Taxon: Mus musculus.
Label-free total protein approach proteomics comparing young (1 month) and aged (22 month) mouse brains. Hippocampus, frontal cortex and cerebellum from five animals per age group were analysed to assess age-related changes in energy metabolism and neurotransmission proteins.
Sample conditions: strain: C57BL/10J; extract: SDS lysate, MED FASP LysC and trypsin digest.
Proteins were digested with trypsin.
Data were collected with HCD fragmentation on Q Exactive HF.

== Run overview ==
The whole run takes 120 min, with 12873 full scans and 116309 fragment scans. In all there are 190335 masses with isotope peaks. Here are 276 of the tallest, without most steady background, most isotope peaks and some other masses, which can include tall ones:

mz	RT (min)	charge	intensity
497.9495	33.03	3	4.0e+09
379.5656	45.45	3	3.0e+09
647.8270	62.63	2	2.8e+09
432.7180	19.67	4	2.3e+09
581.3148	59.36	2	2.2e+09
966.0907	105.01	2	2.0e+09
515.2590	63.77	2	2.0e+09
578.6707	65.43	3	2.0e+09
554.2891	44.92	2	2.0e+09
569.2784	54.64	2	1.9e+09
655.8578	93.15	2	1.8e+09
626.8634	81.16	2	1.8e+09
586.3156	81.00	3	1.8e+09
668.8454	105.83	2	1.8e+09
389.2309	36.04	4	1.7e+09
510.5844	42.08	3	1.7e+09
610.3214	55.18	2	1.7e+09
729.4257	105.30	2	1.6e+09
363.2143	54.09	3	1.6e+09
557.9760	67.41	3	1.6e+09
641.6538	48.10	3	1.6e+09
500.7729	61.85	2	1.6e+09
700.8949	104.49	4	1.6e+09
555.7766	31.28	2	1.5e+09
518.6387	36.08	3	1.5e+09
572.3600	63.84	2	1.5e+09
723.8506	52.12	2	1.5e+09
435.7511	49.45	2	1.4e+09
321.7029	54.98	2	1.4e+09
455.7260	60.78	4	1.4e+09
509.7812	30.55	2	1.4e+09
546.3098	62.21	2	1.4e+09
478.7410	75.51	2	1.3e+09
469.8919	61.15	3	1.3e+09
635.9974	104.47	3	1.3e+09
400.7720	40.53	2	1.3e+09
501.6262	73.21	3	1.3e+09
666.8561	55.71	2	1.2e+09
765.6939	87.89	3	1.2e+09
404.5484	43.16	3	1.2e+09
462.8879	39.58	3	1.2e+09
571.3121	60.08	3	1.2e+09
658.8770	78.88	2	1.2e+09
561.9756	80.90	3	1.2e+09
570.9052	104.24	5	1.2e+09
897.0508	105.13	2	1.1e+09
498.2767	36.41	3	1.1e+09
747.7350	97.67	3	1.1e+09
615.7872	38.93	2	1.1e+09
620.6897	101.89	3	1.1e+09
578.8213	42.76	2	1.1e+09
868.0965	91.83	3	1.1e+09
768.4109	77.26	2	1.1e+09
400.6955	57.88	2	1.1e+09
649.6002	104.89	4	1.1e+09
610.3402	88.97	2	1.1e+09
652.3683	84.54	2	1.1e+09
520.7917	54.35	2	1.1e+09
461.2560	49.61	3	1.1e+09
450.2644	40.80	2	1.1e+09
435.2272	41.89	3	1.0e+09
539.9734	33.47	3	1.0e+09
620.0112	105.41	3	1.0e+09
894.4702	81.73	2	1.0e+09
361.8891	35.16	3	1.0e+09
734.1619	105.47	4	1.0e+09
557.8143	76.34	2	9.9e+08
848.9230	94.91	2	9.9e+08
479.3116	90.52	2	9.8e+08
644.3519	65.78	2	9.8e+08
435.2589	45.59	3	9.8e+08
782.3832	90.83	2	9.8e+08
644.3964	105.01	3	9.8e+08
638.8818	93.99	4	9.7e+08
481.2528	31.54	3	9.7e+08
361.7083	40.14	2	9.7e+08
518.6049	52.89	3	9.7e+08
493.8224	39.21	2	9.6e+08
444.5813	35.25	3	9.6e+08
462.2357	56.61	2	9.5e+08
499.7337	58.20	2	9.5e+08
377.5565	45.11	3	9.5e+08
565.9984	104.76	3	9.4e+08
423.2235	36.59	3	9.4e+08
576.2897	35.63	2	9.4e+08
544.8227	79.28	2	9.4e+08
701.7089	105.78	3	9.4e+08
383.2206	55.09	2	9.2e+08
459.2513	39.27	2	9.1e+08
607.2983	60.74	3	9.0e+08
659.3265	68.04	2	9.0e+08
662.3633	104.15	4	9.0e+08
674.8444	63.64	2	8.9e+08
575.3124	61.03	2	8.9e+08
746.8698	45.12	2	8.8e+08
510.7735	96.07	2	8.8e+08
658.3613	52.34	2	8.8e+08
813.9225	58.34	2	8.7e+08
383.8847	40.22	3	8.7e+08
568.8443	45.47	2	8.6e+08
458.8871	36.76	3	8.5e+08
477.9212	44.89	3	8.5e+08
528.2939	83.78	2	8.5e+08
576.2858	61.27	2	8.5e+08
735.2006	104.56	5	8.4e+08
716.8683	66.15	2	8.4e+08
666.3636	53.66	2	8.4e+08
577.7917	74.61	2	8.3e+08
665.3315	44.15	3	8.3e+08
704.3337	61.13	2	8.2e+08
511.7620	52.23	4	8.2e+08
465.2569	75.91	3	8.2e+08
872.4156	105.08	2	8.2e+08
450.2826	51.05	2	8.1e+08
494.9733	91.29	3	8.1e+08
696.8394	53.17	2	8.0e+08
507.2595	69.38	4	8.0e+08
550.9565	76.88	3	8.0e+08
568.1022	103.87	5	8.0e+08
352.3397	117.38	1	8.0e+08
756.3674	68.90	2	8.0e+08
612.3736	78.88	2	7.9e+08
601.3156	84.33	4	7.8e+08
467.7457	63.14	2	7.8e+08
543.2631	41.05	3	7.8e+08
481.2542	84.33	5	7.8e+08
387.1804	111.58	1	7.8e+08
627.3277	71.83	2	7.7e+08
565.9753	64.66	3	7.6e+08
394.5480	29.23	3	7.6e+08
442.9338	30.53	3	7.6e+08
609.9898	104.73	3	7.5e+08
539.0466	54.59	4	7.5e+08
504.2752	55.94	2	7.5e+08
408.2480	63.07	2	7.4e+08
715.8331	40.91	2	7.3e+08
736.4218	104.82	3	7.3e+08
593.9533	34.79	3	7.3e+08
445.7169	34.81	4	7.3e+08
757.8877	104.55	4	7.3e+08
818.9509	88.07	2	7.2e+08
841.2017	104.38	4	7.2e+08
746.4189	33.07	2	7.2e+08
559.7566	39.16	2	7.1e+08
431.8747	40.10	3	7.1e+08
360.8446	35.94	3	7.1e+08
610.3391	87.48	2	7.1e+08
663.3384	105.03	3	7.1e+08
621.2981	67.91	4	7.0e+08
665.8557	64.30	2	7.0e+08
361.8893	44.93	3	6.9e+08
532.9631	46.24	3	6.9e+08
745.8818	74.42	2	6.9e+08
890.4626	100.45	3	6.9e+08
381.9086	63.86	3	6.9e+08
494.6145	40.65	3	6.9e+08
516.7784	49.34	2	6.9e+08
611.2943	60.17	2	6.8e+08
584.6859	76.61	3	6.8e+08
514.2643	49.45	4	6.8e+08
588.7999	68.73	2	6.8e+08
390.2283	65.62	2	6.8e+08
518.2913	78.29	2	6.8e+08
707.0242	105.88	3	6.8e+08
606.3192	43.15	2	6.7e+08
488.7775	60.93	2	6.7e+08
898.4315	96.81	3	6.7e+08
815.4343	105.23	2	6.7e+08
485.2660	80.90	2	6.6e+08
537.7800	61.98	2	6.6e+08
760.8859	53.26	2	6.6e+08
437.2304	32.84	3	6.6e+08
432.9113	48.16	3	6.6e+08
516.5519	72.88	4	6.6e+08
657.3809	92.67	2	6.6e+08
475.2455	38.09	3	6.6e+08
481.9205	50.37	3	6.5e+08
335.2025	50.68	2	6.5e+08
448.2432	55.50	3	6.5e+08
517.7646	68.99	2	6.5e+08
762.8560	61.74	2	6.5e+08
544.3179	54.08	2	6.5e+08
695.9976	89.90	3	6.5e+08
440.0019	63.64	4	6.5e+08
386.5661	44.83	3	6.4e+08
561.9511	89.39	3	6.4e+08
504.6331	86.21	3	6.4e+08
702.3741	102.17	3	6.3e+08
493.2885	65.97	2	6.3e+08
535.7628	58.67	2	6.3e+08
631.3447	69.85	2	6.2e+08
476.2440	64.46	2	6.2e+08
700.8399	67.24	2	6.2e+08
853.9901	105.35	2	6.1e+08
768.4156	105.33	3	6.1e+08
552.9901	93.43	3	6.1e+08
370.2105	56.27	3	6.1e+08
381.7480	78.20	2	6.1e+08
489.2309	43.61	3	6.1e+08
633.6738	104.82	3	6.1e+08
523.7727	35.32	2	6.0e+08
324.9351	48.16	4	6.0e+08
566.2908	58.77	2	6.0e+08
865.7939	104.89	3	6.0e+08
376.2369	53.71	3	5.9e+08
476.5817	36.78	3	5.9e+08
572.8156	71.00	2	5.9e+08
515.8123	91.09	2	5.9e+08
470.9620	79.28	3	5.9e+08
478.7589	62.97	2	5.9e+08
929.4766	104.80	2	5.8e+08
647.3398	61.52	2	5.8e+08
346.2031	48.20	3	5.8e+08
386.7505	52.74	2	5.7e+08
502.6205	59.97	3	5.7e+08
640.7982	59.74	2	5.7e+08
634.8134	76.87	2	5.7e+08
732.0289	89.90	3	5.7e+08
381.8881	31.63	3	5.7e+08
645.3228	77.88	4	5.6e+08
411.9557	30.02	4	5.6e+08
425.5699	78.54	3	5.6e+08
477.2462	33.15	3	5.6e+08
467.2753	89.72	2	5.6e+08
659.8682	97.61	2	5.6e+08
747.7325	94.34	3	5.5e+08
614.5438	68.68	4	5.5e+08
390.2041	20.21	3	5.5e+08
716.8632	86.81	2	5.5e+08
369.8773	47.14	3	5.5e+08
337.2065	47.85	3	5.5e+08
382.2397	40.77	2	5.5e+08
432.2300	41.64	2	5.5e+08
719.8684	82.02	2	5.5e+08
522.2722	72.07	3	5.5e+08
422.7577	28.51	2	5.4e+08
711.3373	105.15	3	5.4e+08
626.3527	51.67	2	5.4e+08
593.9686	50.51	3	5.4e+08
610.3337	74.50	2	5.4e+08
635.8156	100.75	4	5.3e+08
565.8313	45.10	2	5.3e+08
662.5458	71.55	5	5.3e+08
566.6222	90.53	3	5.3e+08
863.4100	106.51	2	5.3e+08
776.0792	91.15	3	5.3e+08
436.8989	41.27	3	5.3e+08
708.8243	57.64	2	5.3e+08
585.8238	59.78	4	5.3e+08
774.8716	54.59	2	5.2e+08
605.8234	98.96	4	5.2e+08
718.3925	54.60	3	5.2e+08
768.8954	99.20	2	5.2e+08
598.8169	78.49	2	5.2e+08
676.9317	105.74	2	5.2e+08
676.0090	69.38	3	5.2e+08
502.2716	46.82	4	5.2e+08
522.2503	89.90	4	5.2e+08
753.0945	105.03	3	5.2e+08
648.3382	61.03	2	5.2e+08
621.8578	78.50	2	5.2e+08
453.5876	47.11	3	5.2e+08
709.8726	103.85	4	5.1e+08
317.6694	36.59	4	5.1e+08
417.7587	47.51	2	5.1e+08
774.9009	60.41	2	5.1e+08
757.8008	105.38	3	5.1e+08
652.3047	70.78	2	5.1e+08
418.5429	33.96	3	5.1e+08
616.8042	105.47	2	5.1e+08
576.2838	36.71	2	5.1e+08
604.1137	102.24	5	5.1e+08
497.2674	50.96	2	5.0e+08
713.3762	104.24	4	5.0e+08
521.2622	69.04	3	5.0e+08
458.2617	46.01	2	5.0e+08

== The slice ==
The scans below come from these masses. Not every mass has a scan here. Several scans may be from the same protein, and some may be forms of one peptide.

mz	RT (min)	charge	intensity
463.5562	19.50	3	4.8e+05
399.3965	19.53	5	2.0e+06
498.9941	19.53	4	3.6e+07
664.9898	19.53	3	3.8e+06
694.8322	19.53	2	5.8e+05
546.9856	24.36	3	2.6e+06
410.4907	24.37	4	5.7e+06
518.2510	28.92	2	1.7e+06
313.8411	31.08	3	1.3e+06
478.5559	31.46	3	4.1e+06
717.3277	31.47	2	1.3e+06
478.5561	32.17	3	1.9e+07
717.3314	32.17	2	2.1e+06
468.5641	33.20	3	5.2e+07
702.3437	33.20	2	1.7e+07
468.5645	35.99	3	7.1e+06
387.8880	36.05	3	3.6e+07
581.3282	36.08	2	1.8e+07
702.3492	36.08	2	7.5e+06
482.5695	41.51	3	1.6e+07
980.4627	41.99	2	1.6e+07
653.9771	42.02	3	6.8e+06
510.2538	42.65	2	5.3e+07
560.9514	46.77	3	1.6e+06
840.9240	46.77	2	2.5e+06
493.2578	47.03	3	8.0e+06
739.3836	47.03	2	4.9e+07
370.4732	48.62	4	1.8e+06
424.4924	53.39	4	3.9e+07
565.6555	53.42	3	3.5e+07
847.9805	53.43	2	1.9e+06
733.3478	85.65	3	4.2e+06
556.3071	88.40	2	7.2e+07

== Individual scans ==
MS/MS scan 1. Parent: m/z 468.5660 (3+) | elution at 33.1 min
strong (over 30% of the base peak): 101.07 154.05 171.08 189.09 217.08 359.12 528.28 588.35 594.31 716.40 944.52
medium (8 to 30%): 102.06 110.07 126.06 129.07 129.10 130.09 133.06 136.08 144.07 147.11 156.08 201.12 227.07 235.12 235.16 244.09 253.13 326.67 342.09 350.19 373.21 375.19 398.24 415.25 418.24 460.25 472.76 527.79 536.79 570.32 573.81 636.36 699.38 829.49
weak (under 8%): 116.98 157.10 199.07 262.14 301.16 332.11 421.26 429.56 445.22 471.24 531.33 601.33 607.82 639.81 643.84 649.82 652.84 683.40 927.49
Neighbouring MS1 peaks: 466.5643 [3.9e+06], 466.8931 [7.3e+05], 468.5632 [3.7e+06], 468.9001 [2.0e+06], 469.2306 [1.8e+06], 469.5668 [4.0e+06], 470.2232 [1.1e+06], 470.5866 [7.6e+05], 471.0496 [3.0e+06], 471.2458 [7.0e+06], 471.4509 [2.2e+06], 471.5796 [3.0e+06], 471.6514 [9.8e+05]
Putative peptide: SEDQDLQGLRDK
Match probability: 99%
What each peak is:
ion	m/z
imm(Q)	101.07
imm(E)	102.06
y(1)-H2O	129.10
y(1)-NH3	130.09
y(1)	147.11
a(2)	189.09
b(2)-H2O	199.07
b(2)	217.08
internal DQ	244.09
y(2)	262.14
b(3)	332.11
y(6)-NH3 2+	350.19
internal DQD	359.12
y(7) 2+	415.25
y(3)	418.24
y(8) 2+	472.76
y(9)-H2O 2+	527.79
y(9)-NH3 2+	528.28
y(4)	531.33
y(9) 2+	536.79
y(5)	588.35
y(10) 2+	594.31
y(11)-H2O 2+	649.82
y(6)-NH3	699.38
y(6)	716.40
y(7)	829.49
y(8)-NH3	927.49
y(8)	944.52

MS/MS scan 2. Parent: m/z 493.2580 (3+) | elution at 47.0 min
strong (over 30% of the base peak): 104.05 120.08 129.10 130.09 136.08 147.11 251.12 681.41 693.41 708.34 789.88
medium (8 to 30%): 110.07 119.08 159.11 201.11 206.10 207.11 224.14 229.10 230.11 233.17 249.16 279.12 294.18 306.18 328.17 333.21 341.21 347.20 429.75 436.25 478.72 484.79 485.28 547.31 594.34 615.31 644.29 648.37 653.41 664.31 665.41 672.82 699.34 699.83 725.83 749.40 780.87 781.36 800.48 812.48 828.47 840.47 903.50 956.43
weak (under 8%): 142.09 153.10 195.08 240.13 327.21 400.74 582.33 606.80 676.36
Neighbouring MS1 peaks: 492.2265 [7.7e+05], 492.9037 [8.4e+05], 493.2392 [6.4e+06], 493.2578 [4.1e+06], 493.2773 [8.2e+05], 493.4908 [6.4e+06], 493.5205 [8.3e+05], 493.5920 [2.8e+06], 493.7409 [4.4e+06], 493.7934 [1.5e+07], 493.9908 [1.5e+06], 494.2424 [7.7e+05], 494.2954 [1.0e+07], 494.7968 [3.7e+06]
Putative peptide: TQPMVATTTTVAEK
Match probability: 90%
What each peak is:
ion	m/z
imm(M)	104.05
y(1)-H2O	129.10
y(1)-NH3	130.09
y(1)	147.11
b(2)	230.11
y(5)	547.31
y(6)	648.37
y(7)	749.40

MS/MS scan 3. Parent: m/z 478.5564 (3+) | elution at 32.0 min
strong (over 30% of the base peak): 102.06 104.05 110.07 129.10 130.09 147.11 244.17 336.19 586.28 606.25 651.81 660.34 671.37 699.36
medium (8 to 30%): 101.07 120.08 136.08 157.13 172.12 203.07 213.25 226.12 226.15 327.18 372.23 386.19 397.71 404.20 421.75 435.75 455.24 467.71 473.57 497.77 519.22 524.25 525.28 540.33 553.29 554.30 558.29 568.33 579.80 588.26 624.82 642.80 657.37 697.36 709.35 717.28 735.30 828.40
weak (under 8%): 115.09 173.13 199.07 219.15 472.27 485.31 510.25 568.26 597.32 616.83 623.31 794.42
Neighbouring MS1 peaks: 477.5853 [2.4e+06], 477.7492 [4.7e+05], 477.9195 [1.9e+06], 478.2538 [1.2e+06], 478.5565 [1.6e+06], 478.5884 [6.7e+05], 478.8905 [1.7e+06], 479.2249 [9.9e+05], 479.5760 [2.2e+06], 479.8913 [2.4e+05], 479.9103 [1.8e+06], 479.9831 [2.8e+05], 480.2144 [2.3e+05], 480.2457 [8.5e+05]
Putative peptide: MPRGGSLESDGCPK
Match probability: 99%
What each peak is:
ion	m/z
imm(E)	102.06
imm(M)	104.05
y(1)-H2O	129.10
y(1)-NH3	130.09
y(1)	147.11
internal SD	203.07
y(2)-H2O	226.15
y(2)	244.17
y(4)-H2O	386.19
y(4)	404.20
internal PRGGS	455.24
y(5)	519.22
b(6)-H2O	568.26
b(6)	586.28
y(6)	606.25
y(13)-H2O 2+	642.80
y(13) 2+	651.81
a(7)	671.37
b(7)	699.36
y(7)-H2O	717.28
y(7)	735.30
b(8)	828.40

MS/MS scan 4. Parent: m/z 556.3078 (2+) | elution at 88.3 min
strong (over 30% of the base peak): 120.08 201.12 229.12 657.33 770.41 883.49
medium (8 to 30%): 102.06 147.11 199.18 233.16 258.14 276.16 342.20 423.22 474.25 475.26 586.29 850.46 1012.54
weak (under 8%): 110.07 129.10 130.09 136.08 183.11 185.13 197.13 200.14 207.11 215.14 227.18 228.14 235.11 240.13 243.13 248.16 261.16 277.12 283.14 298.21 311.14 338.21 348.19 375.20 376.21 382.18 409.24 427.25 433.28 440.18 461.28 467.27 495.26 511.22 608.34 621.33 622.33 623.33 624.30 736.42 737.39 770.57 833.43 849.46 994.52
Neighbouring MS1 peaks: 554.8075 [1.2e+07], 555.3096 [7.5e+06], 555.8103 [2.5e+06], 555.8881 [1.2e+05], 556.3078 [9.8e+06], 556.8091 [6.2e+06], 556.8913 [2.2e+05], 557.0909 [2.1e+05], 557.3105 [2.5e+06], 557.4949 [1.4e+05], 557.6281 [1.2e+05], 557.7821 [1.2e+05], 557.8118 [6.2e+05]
Putative peptide: VELIAYFEK
Match probability: 99%
What each peak is:
ion	m/z
imm(E)	102.06
imm(F)	120.08
y(1)-H2O	129.10
y(1)-NH3	130.09
imm(Y)	136.08
y(1)	147.11
internal IA	185.13
internal LI-CO	199.18
a(2)	201.12
internal AY-CO	207.11
internal EL-CO	215.14
internal LI	227.18
b(2)	229.12
internal AY	235.11
internal EL	243.13
y(2)-H2O	258.14
y(2)	276.16
internal FE	277.12
internal YF-CO	283.14
internal LIA	298.21
internal YF	311.14
b(3)	342.20
internal IAY	348.19
internal AYF	382.18
y(3)	423.22
internal YFE	440.18
internal LIAY	461.28
internal IAYF	495.26
internal AYFE	511.22
y(4)	586.29
y(5)	657.33
y(6)	770.41
y(7)	883.49
y(8)-H2O	994.52
y(8)	1012.54

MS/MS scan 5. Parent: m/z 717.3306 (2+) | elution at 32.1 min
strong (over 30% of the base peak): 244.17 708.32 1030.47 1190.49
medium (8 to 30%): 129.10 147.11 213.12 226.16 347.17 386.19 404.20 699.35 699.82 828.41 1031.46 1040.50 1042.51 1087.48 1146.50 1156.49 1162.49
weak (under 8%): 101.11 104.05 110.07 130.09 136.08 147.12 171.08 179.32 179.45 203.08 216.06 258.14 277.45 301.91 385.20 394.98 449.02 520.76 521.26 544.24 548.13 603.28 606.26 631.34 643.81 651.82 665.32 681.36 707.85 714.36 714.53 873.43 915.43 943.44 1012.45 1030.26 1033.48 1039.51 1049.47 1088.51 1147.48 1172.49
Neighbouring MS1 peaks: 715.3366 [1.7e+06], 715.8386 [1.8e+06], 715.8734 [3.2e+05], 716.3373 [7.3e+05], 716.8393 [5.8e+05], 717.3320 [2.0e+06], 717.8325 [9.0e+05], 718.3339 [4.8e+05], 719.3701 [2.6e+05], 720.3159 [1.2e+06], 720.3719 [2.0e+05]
The same neutral mass as scan 3, at another charge and at about the same time. Recurring here: that scan's b(8), y(1), y(2), y(4) and y(6).
Putative peptide: MPRGGSLESDGCPK
Match probability: 99%
What each peak is:
ion	m/z
imm(K)	101.11
imm(M)	104.05
y(1)-H2O	129.10
y(1)-NH3	130.09
y(1)	147.11
y(2)-H2O	226.16
y(2)	244.17
y(3)	347.17
b(3)	385.20
y(4)-H2O	386.19
y(4)	404.20
b(11) 2+	544.24
y(12) 2+	603.28
y(6)	606.26
b(7)-H2O	681.36
precursor-H2O 2+	708.32
b(8)	828.41
b(9)	915.43
b(10)-H2O	1012.45
b(10)	1030.47
y(11)-H2O	1031.46
y(11)	1049.47
b(11)	1087.48
a(12)	1162.49
b(12)-H2O	1172.49
b(12)	1190.49

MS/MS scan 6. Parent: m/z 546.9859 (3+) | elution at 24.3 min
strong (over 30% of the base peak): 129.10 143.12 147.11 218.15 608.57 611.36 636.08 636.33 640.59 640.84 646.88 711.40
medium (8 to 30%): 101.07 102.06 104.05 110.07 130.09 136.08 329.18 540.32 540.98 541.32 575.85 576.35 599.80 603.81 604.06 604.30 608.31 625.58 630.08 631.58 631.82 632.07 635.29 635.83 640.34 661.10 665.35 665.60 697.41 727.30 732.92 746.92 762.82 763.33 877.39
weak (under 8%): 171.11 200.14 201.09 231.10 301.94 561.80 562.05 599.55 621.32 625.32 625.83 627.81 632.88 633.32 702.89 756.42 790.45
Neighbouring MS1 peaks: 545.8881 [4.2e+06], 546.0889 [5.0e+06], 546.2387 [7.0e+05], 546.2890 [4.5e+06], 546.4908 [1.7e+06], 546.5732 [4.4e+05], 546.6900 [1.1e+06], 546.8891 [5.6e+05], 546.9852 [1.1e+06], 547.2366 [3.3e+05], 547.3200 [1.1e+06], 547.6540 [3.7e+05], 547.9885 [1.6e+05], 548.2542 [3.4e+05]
Putative peptide: RGRKPGSVVAAAAAEAK
Match probability: 90%
What each peak is:
ion	m/z
imm(E)	102.06
y(1)-H2O	129.10
y(1)-NH3	130.09
y(1)	147.11
y(2)-H2O	200.14
y(2)	218.15
y(3)-H2O	329.18
b(11) 2+	540.32
precursor-H2O 3+	540.98
b(12) 2+	575.85
b(13) 2+	611.36
b(14) 2+	646.88
b(15)-NH3 2+	702.89
b(15) 2+	711.40
y(16)-H2O 2+	732.92
b(16) 2+	746.92

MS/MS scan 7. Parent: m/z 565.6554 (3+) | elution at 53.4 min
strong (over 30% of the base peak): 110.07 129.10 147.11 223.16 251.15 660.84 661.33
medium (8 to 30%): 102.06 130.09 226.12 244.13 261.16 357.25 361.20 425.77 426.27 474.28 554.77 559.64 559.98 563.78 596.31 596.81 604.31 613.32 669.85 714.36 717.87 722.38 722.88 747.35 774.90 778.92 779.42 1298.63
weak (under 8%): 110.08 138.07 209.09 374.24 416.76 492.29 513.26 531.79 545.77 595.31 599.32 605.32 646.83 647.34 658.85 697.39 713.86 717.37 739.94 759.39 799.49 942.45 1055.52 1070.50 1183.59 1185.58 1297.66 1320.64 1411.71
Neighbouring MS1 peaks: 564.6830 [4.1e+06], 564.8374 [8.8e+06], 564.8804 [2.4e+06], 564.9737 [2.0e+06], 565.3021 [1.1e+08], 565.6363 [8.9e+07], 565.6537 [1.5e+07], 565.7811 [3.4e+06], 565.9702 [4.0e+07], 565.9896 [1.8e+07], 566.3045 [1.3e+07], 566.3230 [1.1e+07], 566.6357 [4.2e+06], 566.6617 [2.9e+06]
Putative peptide: ESSIRSVHETVLPIK
Match probability: 99%
What each peak is:
ion	m/z
a(1)	102.06
imm(H)	110.07
y(1)-H2O	129.10
y(1)-NH3	130.09
y(1)	147.11
y(3)	357.25
b(9) 2+	513.26
b(10)-H2O 2+	554.77
precursor-H2O 3+	559.64
precursor-NH3 3+	559.98
b(10) 2+	563.78
b(11)-H2O 2+	604.31
b(11) 2+	613.32
b(12)-NH3 2+	661.33
b(12) 2+	669.85
y(13) 2+	739.94
b(7)	759.39
y(7)	799.49

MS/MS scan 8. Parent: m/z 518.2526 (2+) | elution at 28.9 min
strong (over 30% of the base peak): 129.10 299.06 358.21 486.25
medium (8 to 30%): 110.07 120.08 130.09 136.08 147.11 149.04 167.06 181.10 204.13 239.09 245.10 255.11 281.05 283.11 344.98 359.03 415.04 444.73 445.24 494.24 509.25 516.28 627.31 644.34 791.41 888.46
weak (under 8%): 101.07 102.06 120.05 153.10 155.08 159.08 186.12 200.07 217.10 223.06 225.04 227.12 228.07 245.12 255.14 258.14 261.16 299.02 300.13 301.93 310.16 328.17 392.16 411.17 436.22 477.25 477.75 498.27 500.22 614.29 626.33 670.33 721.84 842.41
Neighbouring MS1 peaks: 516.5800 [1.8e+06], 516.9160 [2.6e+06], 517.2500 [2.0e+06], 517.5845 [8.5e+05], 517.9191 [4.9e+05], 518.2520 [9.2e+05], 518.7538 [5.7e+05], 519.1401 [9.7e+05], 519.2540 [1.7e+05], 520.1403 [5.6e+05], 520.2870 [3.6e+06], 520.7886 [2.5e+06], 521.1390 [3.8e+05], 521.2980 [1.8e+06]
Putative peptide: M[+15.9949]PFQASPGGK
Match probability: 99%
What each peak is:
ion	m/z
imm(Q)	101.07
a(1)	120.05
imm(F)	120.08
y(1)-H2O	129.10
y(1)-NH3	130.09
y(1)	147.11
b(2)-CH4SO	181.10
y(2)-H2O	186.12
y(2)	204.13
a(2)	217.10
b(2)	245.10
y(3)	261.16
b(3)-CH4SO	328.17
y(4)	358.21
b(3)	392.16
y(9)-NH3 2+	436.22
y(9) 2+	444.73
y(5)	445.24
precursor-CH4SO 2+	486.25
precursor-H2O 2+	509.25
y(6)	516.28
b(6)-CH4SO	614.29
y(7)-H2O	626.33
y(7)-NH3	627.31
y(7)	644.34
y(8)	791.41
y(9)	888.46

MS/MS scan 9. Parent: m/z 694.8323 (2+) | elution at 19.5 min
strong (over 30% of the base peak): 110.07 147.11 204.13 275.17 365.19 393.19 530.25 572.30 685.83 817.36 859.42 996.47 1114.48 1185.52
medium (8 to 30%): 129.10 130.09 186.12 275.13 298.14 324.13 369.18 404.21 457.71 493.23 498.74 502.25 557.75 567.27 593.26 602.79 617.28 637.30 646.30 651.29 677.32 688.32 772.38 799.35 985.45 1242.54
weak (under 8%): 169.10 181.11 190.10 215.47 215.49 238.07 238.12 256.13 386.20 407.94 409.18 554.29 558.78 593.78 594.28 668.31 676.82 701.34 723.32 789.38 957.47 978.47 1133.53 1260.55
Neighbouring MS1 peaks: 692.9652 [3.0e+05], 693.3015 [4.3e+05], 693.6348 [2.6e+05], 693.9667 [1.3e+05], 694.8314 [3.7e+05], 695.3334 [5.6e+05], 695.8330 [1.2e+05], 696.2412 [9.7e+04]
Putative peptide: PSAHHSAEPAEAGK
Match probability: 99%
What each peak is:
ion	m/z
imm(H)	110.07
y(1)-H2O	129.10
y(1)-NH3	130.09
y(1)	147.11
internal PA	169.10
y(2)-H2O	186.12
y(2)	204.13
b(3)-H2O	238.12
b(3)	256.13
internal HH	275.13
y(3)	275.17
internal AEP	298.14
a(4)	365.19
internal AEPA	369.18
y(4)-H2O	386.20
b(4)	393.19
y(4)	404.21
b(8) 2+	409.18
b(9) 2+	457.71
b(10) 2+	493.23
y(10) 2+	498.74
a(5)	502.25
b(5)	530.25
y(6)-H2O	554.29
b(11) 2+	557.75
y(11) 2+	567.27
y(6)	572.30
b(12) 2+	593.26
y(12)-H2O 2+	593.78
y(12)-NH3 2+	594.28
y(12) 2+	602.79
b(6)	617.28
y(13)-H2O 2+	637.30
y(13) 2+	646.30
precursor-H2O 2+	685.83
b(7)	688.32
y(7)	701.34
y(8)	772.38
b(8)-H2O	799.35
b(8)	817.36
y(9)	859.42
y(10)-H2O	978.47
b(10)	985.45
y(10)	996.47
b(11)	1114.48
y(11)	1133.53
b(12)	1185.52
b(13)	1242.54

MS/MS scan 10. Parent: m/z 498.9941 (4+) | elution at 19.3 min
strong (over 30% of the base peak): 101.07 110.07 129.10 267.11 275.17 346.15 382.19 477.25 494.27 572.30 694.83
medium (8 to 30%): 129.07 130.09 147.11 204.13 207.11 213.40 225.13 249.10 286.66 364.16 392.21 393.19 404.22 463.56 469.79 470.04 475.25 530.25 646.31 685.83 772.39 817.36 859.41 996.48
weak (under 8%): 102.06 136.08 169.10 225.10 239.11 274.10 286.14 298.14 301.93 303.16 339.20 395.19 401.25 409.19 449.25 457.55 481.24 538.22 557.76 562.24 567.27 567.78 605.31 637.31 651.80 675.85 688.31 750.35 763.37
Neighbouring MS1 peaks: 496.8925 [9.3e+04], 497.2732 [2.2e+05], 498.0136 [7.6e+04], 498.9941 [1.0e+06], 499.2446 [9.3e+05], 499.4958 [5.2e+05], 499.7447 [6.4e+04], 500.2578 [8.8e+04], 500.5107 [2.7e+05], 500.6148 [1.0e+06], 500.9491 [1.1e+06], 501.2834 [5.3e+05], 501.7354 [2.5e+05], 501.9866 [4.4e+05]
Relative to scan 9, this peptide measures about 604.30 Da heavier. The two peak together, so the shorter may have broken off the longer in the ion source. The peaks in common include scan 9's y(3), y(4), y(6), y(8), y(9), y(10), y(11) 2+ and y(13) 2+.
Putative peptide: HEPLQPSAHHSAEPAEAGK
Match probability: 99%
What each peak is:
ion	m/z
imm(Q)	101.07
imm(E)	102.06
imm(H)	110.07
internal AG	129.07
y(1)-H2O	129.10
y(1)-NH3	130.09
y(1)	147.11
internal PA	169.10
y(2)	204.13
a(2)	239.11
b(2)-H2O	249.10
b(2)	267.11
y(3)	275.17
y(6) 2+	286.66
internal AEP	298.14
b(5) 2+	303.16
internal PLQ	339.20
b(3)-H2O	346.15
b(3)	364.16
internal PSAH	393.19
y(4)	404.22
a(4)	449.25
y(14) 3+	463.56
y(5)	475.25
b(4)	477.25
internal PSAHH	530.25
y(11) 2+	567.27
b(10) 2+	567.78
y(6)	572.30
b(5)	605.31
y(13) 2+	646.31
y(14)-H2O 2+	685.83
y(14) 2+	694.83
y(15)-NH3 2+	750.35
y(8)	772.39
y(9)	859.41
y(10)	996.48

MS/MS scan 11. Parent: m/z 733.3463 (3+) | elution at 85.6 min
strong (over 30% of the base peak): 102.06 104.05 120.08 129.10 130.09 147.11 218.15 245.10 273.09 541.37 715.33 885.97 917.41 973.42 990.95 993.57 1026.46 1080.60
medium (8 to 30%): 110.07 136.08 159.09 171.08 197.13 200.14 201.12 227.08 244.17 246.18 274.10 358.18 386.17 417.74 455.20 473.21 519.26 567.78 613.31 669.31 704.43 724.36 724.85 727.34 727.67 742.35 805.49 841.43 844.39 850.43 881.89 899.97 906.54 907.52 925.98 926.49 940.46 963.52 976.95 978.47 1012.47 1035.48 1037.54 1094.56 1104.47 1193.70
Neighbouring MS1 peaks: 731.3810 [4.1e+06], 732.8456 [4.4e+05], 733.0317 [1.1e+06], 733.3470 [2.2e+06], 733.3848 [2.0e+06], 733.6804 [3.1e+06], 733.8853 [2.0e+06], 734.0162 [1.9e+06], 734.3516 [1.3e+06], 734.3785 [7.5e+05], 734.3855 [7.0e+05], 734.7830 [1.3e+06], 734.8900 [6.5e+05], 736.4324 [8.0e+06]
Putative peptide: [+42.0106]-ARGSVSDEEMMELREAFAK
Match probability: 99%
What each peak is:
ion	m/z
imm(E)	102.06
imm(M)	104.05
imm(F)	120.08
y(1)-H2O	129.10
y(1)-NH3	130.09
y(1)	147.11
y(2)-H2O	200.14
y(2)-NH3	201.12
y(2)	218.15
y(7) 2+	417.74
y(10) 2+	613.31
y(11)-NH3 2+	669.31
b(7)	715.33
precursor-H2O 3+	727.34
precursor-NH3 3+	727.67
y(12) 2+	742.35
b(8)	844.39
b(15) 2+	881.89
b(16) 2+	917.41
y(8)	963.52
b(9)	973.42
b(17) 2+	990.95
b(18) 2+	1026.46
y(9)	1094.56
b(10)	1104.47

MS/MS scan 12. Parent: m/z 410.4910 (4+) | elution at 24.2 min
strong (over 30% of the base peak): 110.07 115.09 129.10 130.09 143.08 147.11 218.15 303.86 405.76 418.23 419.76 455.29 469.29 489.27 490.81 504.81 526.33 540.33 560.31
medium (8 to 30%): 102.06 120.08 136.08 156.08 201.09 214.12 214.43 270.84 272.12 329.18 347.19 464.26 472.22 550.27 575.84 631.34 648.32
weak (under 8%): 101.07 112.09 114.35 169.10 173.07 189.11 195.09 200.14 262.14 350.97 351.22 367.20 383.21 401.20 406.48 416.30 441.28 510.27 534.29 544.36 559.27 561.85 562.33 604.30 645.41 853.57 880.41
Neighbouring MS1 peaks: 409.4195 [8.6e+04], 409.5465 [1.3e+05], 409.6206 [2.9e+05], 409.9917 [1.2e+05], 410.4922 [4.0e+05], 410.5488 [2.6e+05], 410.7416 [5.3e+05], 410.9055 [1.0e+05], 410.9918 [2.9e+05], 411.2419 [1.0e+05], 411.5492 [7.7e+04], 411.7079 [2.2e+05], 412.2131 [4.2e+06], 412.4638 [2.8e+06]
Same neutral mass as scan 6, in a different charge state and at about the same time. The peaks in common include that scan's b(11) 2+, b(12) 2+, y(1) and y(2).
Putative peptide: RGRKPGSVVAAAAAEAK
Match probability: 99%
What each peak is:
ion	m/z
imm(E)	102.06
imm(R-NH3)	112.09
internal AA-CO	115.09
y(1)-H2O	129.10
y(1)-NH3	130.09
internal AA	143.08
y(1)	147.11
y(2)-H2O	200.14
internal AE	201.09
internal AAA	214.12
y(2)	218.15
internal AAE	272.12
y(3)-H2O	329.18
y(3)	347.19
y(4)-NH3	401.20
y(4)	418.23
b(8) 2+	419.76
b(9) 2+	469.29
y(5)	489.27
b(10) 2+	504.81
b(11) 2+	540.33
y(6)	560.31
b(12) 2+	575.84
y(7)	631.34

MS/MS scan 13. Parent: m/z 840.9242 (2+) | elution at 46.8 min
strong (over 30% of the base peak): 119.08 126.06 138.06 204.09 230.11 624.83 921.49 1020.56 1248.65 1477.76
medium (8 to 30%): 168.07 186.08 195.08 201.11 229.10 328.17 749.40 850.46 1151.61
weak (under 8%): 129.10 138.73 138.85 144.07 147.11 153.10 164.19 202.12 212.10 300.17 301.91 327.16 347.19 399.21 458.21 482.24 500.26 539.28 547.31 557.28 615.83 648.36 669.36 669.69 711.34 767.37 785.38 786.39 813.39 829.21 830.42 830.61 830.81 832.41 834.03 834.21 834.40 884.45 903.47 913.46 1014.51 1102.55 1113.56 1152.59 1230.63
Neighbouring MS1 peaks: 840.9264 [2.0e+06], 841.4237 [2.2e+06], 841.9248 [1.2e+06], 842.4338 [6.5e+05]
Putative peptide: TQPMVATTTTVAEK, carrying O-linked sugar of composition HexNAc1 (+203.079 Da) at an undetermined site
Match probability: 90%
What each peak is:
ion	m/z
y(1)-H2O	129.10
ox HexNAc fragment	138.06
ox HexNAc fragment	144.07
y(1)	147.11
ox HexNAc-2H2O	168.07
ox HexNAc-H2O	186.08
internal PM-CO	201.11
a(2)	202.12
ox HexNAc	204.09
b(2)-H2O	212.10
internal PM	229.10
b(2)	230.11
b(3)	327.16
internal PMV	328.17
y(3)	347.19
internal PMVA	399.21
b(4)	458.21
internal PMVAT	500.26
y(5)	547.31
b(5)	557.28
y(12)-H2O 2+	615.83
y(12) 2+	624.83
y(6)	648.36
b(7)-H2O	711.34
y(7)	749.40
b(8)-NH3	813.39
b(8)	830.42
y(8)	850.46
y(9)-H2O	903.47
b(9)-H2O	913.46
y(9)	921.49
b(10)-H2O	1014.51
y(10)	1020.56
b(11)-H2O	1113.56
y(11)	1151.61
y(12)-H2O	1230.63
y(12)	1248.65
Y0	1477.76

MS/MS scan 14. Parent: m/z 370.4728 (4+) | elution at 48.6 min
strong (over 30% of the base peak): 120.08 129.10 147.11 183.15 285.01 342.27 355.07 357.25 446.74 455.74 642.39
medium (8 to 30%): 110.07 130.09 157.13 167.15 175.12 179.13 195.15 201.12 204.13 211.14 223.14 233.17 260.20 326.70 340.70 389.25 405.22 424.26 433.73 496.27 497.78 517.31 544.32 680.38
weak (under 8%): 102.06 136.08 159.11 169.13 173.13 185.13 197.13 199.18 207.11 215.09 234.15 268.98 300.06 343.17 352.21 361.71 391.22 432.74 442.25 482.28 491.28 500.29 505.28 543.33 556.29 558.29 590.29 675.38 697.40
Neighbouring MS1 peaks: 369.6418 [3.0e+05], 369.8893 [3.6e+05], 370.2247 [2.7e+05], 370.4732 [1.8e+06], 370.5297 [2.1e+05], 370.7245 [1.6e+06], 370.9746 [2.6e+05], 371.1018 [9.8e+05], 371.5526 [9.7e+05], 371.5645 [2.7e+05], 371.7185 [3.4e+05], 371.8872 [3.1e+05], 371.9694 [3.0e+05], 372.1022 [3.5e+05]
Against scan 7, the neutral mass is about 216.08 Da lighter. The peaks in common include scan 7's y(1) and y(3). Shifted by that mass, divided by the ion's charge: that scan's b(9) 2+ to 405.22 (b(7) 2+ here), b(10) 2+ to 455.74 (b(8) 2+ here), b(11) 2+ to 505.28 (b(9) 2+ here).
Putative peptide: SIRSVHETVLPIK
Match probability: 99%
What each peak is:
ion	m/z
imm(E)	102.06
imm(H)	110.07
y(1)-H2O	129.10
y(1)-NH3	130.09
y(1)	147.11
a(2)	173.13
y(3) 2+	179.13
b(2)	201.12
y(2)	260.20
b(6) 2+	340.70
y(3)	357.25
b(7) 2+	405.22
b(8)-H2O 2+	446.74
b(8) 2+	455.74
b(9)-H2O 2+	496.27
b(9) 2+	505.28
b(5)	543.33
b(6)	680.38

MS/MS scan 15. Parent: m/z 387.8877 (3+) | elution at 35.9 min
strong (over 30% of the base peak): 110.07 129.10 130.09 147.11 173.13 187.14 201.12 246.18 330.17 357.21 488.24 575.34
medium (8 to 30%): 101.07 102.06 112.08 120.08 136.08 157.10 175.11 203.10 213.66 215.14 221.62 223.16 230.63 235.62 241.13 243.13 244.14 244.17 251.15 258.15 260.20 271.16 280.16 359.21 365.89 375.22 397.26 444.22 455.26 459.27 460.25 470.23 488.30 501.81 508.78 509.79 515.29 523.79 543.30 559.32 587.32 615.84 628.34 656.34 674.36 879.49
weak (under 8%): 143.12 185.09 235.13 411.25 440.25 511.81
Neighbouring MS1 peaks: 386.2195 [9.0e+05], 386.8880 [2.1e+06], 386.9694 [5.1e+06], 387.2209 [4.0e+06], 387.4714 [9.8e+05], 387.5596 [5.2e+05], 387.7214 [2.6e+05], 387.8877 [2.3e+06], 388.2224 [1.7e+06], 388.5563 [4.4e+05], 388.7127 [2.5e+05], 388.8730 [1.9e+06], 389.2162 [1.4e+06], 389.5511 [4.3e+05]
Putative peptide: TRETVSIEVK
Match probability: 99%
What each peak is:
ion	m/z
imm(E)	102.06
y(1)-H2O	129.10
y(1)-NH3	130.09
y(1)	147.11
internal TV-CO	173.13
internal TV	201.12
internal IE-CO	215.14
b(4)-H2O 2+	235.62
b(2)-NH3	241.13
internal IE	243.13
y(2)	246.18
b(2)	258.15
internal ETV	330.17
y(3)-H2O	357.21
a(3)	359.21
y(3)	375.22
a(4)	460.25
b(4)-H2O	470.23
b(4)	488.24
y(4)	488.30
a(5)	559.32
y(5)	575.34
b(5)	587.32
b(6)-H2O	656.34
b(6)	674.36

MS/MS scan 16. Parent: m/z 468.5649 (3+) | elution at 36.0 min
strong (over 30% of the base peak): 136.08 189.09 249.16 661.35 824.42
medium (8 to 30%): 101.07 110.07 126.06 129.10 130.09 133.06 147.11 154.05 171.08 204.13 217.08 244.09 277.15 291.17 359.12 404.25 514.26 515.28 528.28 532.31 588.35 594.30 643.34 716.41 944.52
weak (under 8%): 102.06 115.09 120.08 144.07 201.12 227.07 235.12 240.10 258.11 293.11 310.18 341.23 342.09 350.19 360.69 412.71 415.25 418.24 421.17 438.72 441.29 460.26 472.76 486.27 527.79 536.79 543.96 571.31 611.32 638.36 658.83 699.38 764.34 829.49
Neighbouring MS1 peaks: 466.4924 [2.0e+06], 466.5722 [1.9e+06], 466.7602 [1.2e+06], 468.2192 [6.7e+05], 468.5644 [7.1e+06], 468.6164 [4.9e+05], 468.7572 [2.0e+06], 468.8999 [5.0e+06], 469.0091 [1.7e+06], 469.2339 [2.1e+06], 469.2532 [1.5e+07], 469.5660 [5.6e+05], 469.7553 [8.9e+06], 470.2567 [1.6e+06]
The same precursor as scan 1, but 3 min later. Recurring here: that scan's y(5), y(6), y(7), y(7) 2+, y(8), y(8) 2+, y(9) 2+ and y(10) 2+.
Putative peptide: SEDQDLQGLRDK
Match probability: 99%
What each peak is:
ion	m/z
imm(Q)	101.07
imm(E)	102.06
y(1)-H2O	129.10
y(1)-NH3	130.09
y(1)	147.11
a(2)	189.09
b(2)	217.08
y(6)-NH3 2+	350.19
internal DQD	359.12
y(7) 2+	415.25
y(3)	418.24
y(8) 2+	472.76
y(9)-H2O 2+	527.79
y(9)-NH3 2+	528.28
y(9) 2+	536.79
y(5)-NH3	571.31
y(5)	588.35
y(10) 2+	594.30
y(11) 2+	658.83
y(6)-NH3	699.38
y(6)	716.41
y(7)	829.49
y(8)	944.52

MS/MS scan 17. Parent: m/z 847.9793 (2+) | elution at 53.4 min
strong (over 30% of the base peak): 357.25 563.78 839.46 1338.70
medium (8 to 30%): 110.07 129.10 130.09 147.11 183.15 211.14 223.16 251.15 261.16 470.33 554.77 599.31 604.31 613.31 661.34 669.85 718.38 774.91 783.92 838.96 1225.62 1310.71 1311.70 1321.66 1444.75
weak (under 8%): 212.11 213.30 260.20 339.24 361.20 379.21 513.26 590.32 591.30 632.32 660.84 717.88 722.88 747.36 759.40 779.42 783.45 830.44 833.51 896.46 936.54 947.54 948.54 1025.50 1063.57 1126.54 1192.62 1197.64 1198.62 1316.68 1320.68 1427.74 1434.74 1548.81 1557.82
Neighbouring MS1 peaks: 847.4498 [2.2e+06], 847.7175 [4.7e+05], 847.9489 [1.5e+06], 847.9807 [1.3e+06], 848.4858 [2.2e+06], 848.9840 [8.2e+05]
Same neutral mass as scan 7, in a different charge state and at about the same time. Recurring here: that scan's b(7), b(9) 2+, b(10) 2+, b(11) 2+, b(12) 2+, y(1) and y(3).
Putative peptide: ESSIRSVHETVLPIK
Match probability: 99%
What each peak is:
ion	m/z
imm(H)	110.07
y(1)-H2O	129.10
y(1)-NH3	130.09
y(1)	147.11
internal LP-CO	183.15
internal LP	211.14
y(2)	260.20
y(3)-H2O	339.24
y(3)	357.25
y(4)	470.33
b(9) 2+	513.26
b(10)-H2O 2+	554.77
b(10) 2+	563.78
b(11)-H2O 2+	604.31
b(11) 2+	613.31
b(12)-H2O 2+	660.84
b(12)-NH3 2+	661.34
b(12) 2+	669.85
b(13) 2+	718.38
b(7)	759.40
y(14) 2+	783.45
precursor-H2O 2+	838.96
precursor-NH3 2+	839.46
b(8)	896.46
b(9)	1025.50
b(10)	1126.54
b(11)	1225.62
a(12)	1310.71
b(12)-H2O	1320.68
b(12)-NH3	1321.66
b(12)	1338.70

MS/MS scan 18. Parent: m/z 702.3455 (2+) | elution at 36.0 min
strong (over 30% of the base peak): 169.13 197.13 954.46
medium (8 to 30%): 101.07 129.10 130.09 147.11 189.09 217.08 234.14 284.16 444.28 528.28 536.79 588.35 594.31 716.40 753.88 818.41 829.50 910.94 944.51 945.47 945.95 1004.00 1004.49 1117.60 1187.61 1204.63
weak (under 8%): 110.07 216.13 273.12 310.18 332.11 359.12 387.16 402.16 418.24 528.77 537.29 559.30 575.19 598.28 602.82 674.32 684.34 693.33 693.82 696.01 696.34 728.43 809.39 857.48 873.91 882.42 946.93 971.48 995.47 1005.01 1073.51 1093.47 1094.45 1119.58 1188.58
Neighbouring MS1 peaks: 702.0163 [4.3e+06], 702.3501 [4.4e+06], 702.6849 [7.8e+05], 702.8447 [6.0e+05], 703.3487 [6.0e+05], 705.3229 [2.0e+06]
The same neutral mass as scan 1, at another charge, but 3 min later. Shared peaks include that scan's y(1), y(3), y(5), y(6), y(7), y(8), y(9) 2+ and y(10) 2+.
Putative peptide: SEDQDLQGLRDK
Match probability: 99%
What each peak is:
ion	m/z
imm(Q)	101.07
y(1)-H2O	129.10
y(1)-NH3	130.09
y(1)	147.11
a(2)	189.09
b(2)	217.08
b(3)	332.11
internal DQD	359.12
y(3)	418.24
y(9)-NH3 2+	528.28
y(9) 2+	536.79
b(5)	575.19
y(5)	588.35
y(10) 2+	594.31
precursor-H2O 2+	693.33
precursor-NH3 2+	693.82
y(6)	716.40
y(7)	829.50
y(8)	944.51
y(10)	1187.61

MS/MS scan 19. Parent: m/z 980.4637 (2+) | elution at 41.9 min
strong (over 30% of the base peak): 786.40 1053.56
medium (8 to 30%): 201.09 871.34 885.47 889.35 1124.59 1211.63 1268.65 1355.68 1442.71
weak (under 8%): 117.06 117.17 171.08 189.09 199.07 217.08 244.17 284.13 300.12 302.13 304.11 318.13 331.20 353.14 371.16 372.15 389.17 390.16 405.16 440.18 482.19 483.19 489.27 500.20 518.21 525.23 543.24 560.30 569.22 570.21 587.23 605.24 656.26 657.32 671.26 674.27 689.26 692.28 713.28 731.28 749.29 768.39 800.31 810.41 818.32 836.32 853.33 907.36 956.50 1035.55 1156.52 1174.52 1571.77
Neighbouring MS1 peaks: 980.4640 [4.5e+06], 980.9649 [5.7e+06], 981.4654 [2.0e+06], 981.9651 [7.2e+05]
Putative peptide: AETSESSGSAPAVPEASASPK
Match probability: 99%
What each peak is:
ion	m/z
internal TS-H2O	171.08
internal TS	189.09
internal SE-H2O	199.07
b(2)	201.09
internal SE	217.08
y(2)	244.17
b(3)-H2O	284.13
internal ETS-H2O	300.12
b(3)	302.13
internal SES	304.11
internal ETS	318.13
y(3)	331.20
b(4)-H2O	371.16
b(4)	389.17
internal TSES	405.16
y(5)	489.27
b(5)-H2O	500.20
b(5)	518.21
internal PEASAS	543.24
y(6)	560.30
b(6)-H2O	587.23
b(6)	605.24
b(7)-H2O	674.27
b(7)	692.28
b(8)-H2O	731.28
b(8)	749.29
y(8)-H2O	768.39
y(8)	786.40
b(9)-H2O	818.32
b(9)	836.32
y(9)	885.47
b(10)-H2O	889.35
b(10)	907.36
y(10)	956.50
y(11)-H2O	1035.55
y(11)	1053.56
y(12)	1124.59
b(13)-H2O	1156.52
b(13)	1174.52
y(13)	1211.63
y(14)	1268.65
y(15)	1355.68
y(16)	1442.71
y(17)	1571.77

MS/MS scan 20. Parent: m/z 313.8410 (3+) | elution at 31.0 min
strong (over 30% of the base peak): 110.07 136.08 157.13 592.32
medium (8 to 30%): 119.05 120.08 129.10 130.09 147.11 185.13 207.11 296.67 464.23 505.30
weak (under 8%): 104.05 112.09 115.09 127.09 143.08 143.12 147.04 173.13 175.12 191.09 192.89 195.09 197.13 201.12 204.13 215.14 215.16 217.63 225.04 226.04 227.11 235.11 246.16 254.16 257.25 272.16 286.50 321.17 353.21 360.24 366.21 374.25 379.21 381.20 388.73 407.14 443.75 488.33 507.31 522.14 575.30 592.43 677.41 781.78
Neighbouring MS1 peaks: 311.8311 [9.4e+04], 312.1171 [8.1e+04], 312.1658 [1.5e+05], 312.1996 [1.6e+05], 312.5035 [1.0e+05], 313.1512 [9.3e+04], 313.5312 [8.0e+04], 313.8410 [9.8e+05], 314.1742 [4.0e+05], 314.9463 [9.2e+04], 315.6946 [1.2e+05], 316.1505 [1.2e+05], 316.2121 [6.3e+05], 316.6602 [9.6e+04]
Putative peptide: YAISMARK
Match probability: 99%
What each peak is:
ion	m/z
imm(M)	104.05
imm(R-NH3)	112.09
y(1)-H2O	129.10
y(1)-NH3	130.09
imm(Y)	136.08
y(1)	147.11
internal AI-CO	157.13
internal IS-CO	173.13
internal AI	185.13
internal IS	201.12
a(2)	207.11
internal AIS	272.16
y(5) 2+	296.67
y(6) 2+	353.21
y(3)	374.25
y(7) 2+	388.73
y(4)	505.30
y(5)-NH3	575.30
y(5)	592.32

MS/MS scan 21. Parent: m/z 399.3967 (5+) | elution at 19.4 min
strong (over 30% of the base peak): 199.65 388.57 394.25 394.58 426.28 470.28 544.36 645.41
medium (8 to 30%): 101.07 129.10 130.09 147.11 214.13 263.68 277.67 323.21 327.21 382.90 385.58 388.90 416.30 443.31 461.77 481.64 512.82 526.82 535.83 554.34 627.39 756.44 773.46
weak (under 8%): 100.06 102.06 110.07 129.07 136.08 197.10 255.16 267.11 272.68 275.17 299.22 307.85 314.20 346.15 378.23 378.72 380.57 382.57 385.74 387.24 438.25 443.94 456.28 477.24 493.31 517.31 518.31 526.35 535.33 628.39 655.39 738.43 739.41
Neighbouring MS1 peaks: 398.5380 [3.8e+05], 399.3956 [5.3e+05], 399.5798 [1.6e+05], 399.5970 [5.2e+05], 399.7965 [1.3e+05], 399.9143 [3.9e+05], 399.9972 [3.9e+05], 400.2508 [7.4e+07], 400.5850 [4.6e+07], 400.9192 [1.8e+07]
Same neutral mass as scan 10, at another charge and at about the same time. Shared peaks include scan 10's b(2), b(4), y(1) and y(3).
Putative peptide: HEPLQPSAHHSAEPAEAGK
Match probability: 60%
What each peak is:
ion	m/z
imm(Q)	101.07
imm(E)	102.06
imm(H)	110.07
y(1)-H2O	129.10
y(1)-NH3	130.09
y(1)	147.11
b(2)	267.11
y(3)	275.17
b(3)-H2O	346.15
b(4)	477.24

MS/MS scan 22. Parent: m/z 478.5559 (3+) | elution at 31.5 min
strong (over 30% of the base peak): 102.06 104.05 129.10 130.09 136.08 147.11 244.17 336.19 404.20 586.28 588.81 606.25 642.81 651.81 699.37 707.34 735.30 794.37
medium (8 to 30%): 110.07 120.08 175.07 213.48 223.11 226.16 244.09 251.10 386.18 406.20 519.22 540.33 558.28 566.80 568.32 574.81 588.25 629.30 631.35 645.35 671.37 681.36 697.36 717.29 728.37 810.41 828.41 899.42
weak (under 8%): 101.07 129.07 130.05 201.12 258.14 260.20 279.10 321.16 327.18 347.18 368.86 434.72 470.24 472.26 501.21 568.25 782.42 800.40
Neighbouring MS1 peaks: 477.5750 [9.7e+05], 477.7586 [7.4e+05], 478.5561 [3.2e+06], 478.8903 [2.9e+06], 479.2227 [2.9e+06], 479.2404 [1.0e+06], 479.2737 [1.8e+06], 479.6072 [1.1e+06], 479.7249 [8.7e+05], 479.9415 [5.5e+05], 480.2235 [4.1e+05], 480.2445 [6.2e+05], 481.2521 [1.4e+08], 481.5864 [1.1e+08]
The same neutral mass as scan 5, at another charge. Shared peaks include scan 5's b(8), y(1), y(2), y(3), y(4) and y(6).
Putative peptide: MPRGGSLESDGCPK
Match probability: 99%
What each peak is:
ion	m/z
imm(E)	102.06
imm(M)	104.05
y(1)-H2O	129.10
y(1)-NH3	130.09
y(1)	147.11
internal SL	201.12
y(2)-H2O	226.16
y(2)	244.17
internal GSL	258.14
y(3)	347.18
y(4)-H2O	386.18
y(4)	404.20
y(5)-H2O	501.21
y(5)	519.22
a(6)	558.28
internal PRGGSL	568.32
b(6)	586.28
y(6)-H2O	588.25
y(6)	606.25
y(13)-H2O 2+	642.81
y(13) 2+	651.81
a(7)	671.37
b(7)	699.37
y(7)-H2O	717.29
y(7)	735.30
a(8)	800.40
b(8)	828.41

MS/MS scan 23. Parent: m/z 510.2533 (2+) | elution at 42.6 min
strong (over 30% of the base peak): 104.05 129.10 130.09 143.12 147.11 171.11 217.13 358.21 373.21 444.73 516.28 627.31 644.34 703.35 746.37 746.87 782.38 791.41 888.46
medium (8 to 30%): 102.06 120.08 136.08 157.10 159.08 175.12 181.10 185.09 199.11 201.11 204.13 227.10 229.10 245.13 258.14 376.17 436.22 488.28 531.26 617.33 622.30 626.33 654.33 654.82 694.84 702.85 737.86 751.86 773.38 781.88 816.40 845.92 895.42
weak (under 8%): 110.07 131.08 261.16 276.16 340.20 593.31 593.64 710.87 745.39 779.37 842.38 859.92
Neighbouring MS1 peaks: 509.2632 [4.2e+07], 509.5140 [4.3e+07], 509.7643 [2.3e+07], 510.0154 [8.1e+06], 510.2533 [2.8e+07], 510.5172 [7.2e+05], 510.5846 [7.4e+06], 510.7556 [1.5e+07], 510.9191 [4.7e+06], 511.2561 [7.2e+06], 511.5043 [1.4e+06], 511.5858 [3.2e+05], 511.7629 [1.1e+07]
Compared with scan 8, this peptide measures about 16.00 Da lighter. Recurring here: that scan's y(2), y(3), y(4), y(6), y(7), y(8), y(9) and y(9) 2+. Shifted by that mass: scan 8's b(2) to 229.10, b(3) to 376.17.
Putative peptide: MPFQASPGGK
Match probability: 99%
What each peak is:
ion	m/z
imm(M)	104.05
imm(F)	120.08
y(1)-H2O	129.10
y(1)-NH3	130.09
internal AS-CO	131.08
y(1)	147.11
internal SP-CO	157.10
internal AS	159.08
internal SP	185.09
a(2)	201.11
y(2)	204.13
internal PF-CO	217.13
b(2)	229.10
internal PF	245.13
y(3)	261.16
y(4)-H2O	340.20
y(4)	358.21
b(3)	376.17
y(9)-NH3 2+	436.22
y(9) 2+	444.73
y(6)	516.28
internal PFQAS	531.26
y(7)-H2O	626.33
y(7)-NH3	627.31
y(7)	644.34
y(8)	791.41
y(9)	888.46
Probably mixed in: IGGHGAEYGAEALER [z=3] - b(2) 171.11, y(1) 175.12, y(4) 488.28, y(5) 617.33, y(7) 745.39, b(9) 842.38

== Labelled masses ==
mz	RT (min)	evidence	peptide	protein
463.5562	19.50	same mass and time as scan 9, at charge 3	PSAHHSAEPAEAGK	Mecp2
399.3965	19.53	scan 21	HEPLQPSAHHSAEPAEAGK (uncertain)	Mecp2, if the peptide is right
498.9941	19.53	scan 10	HEPLQPSAHHSAEPAEAGK	Mecp2
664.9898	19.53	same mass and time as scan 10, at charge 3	HEPLQPSAHHSAEPAEAGK	Mecp2
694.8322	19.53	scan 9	PSAHHSAEPAEAGK	Mecp2
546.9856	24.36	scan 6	RGRKPGSVVAAAAAEAK	Mecp2
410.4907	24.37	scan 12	RGRKPGSVVAAAAAEAK	Mecp2
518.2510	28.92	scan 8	M[+15.9949]PFQASPGGK	Mecp2
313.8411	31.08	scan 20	YAISMARK	Lcp1
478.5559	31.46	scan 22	MPRGGSLESDGCPK	Mecp2
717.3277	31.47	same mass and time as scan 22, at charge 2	MPRGGSLESDGCPK	Mecp2
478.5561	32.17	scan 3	MPRGGSLESDGCPK	Mecp2
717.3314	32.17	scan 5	MPRGGSLESDGCPK	Mecp2
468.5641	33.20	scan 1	SEDQDLQGLRDK	Mecp2
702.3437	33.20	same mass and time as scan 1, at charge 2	SEDQDLQGLRDK	Mecp2
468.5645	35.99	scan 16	SEDQDLQGLRDK	Mecp2
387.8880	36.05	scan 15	TRETVSIEVK	Mecp2
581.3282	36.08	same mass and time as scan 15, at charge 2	TRETVSIEVK	Mecp2
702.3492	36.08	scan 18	SEDQDLQGLRDK	Mecp2
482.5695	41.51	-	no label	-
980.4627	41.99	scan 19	AETSESSGSAPAVPEASASPK	Mecp2
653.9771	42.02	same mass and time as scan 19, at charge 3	AETSESSGSAPAVPEASASPK	Mecp2
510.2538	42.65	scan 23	MPFQASPGGK	Mecp2
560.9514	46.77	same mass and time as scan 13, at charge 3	TQPMVATTTTVAEK with O-linked sugar of composition HexNAc1 (+203.079 Da); the site is not settled	Mecp2
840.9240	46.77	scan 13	TQPMVATTTTVAEK + O-linked sugar of composition HexNAc1 (+203.079 Da) (site open)	Mecp2
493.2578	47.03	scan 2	TQPMVATTTTVAEK	Mecp2
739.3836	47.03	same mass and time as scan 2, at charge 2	TQPMVATTTTVAEK	Mecp2
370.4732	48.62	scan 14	SIRSVHETVLPIK	Mecp2
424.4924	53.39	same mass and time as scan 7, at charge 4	ESSIRSVHETVLPIK	Mecp2
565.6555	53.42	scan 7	ESSIRSVHETVLPIK	Mecp2
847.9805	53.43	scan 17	ESSIRSVHETVLPIK	Mecp2
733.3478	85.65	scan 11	[+42.0106]-ARGSVSDEEMMELREAFAK	Lcp1
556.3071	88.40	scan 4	VELIAYFEK	Mecp2

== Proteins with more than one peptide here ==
- Scans 1, 2, 3, 4, 5, 6, 7, 8, 9, 10, 12, 13, 14, 15, 16, 17, 18, 19, 22 and 23: 12 peptides of Methyl-CpG-binding protein 2 (Mecp2, Q9Z2D6). These scans cover residues 13-24, 43-82, 136-144, 224-233, 268-284, 290-304, 308-317, 416-429 and 434-447 of its 484 residues. Scan 21 may belong here too.
- Scans 11 and 20: 2 peptides of Plastin-2 (Lcp1, Q61233). These scans cover residues 2-20 and 585-592 of its 627 residues.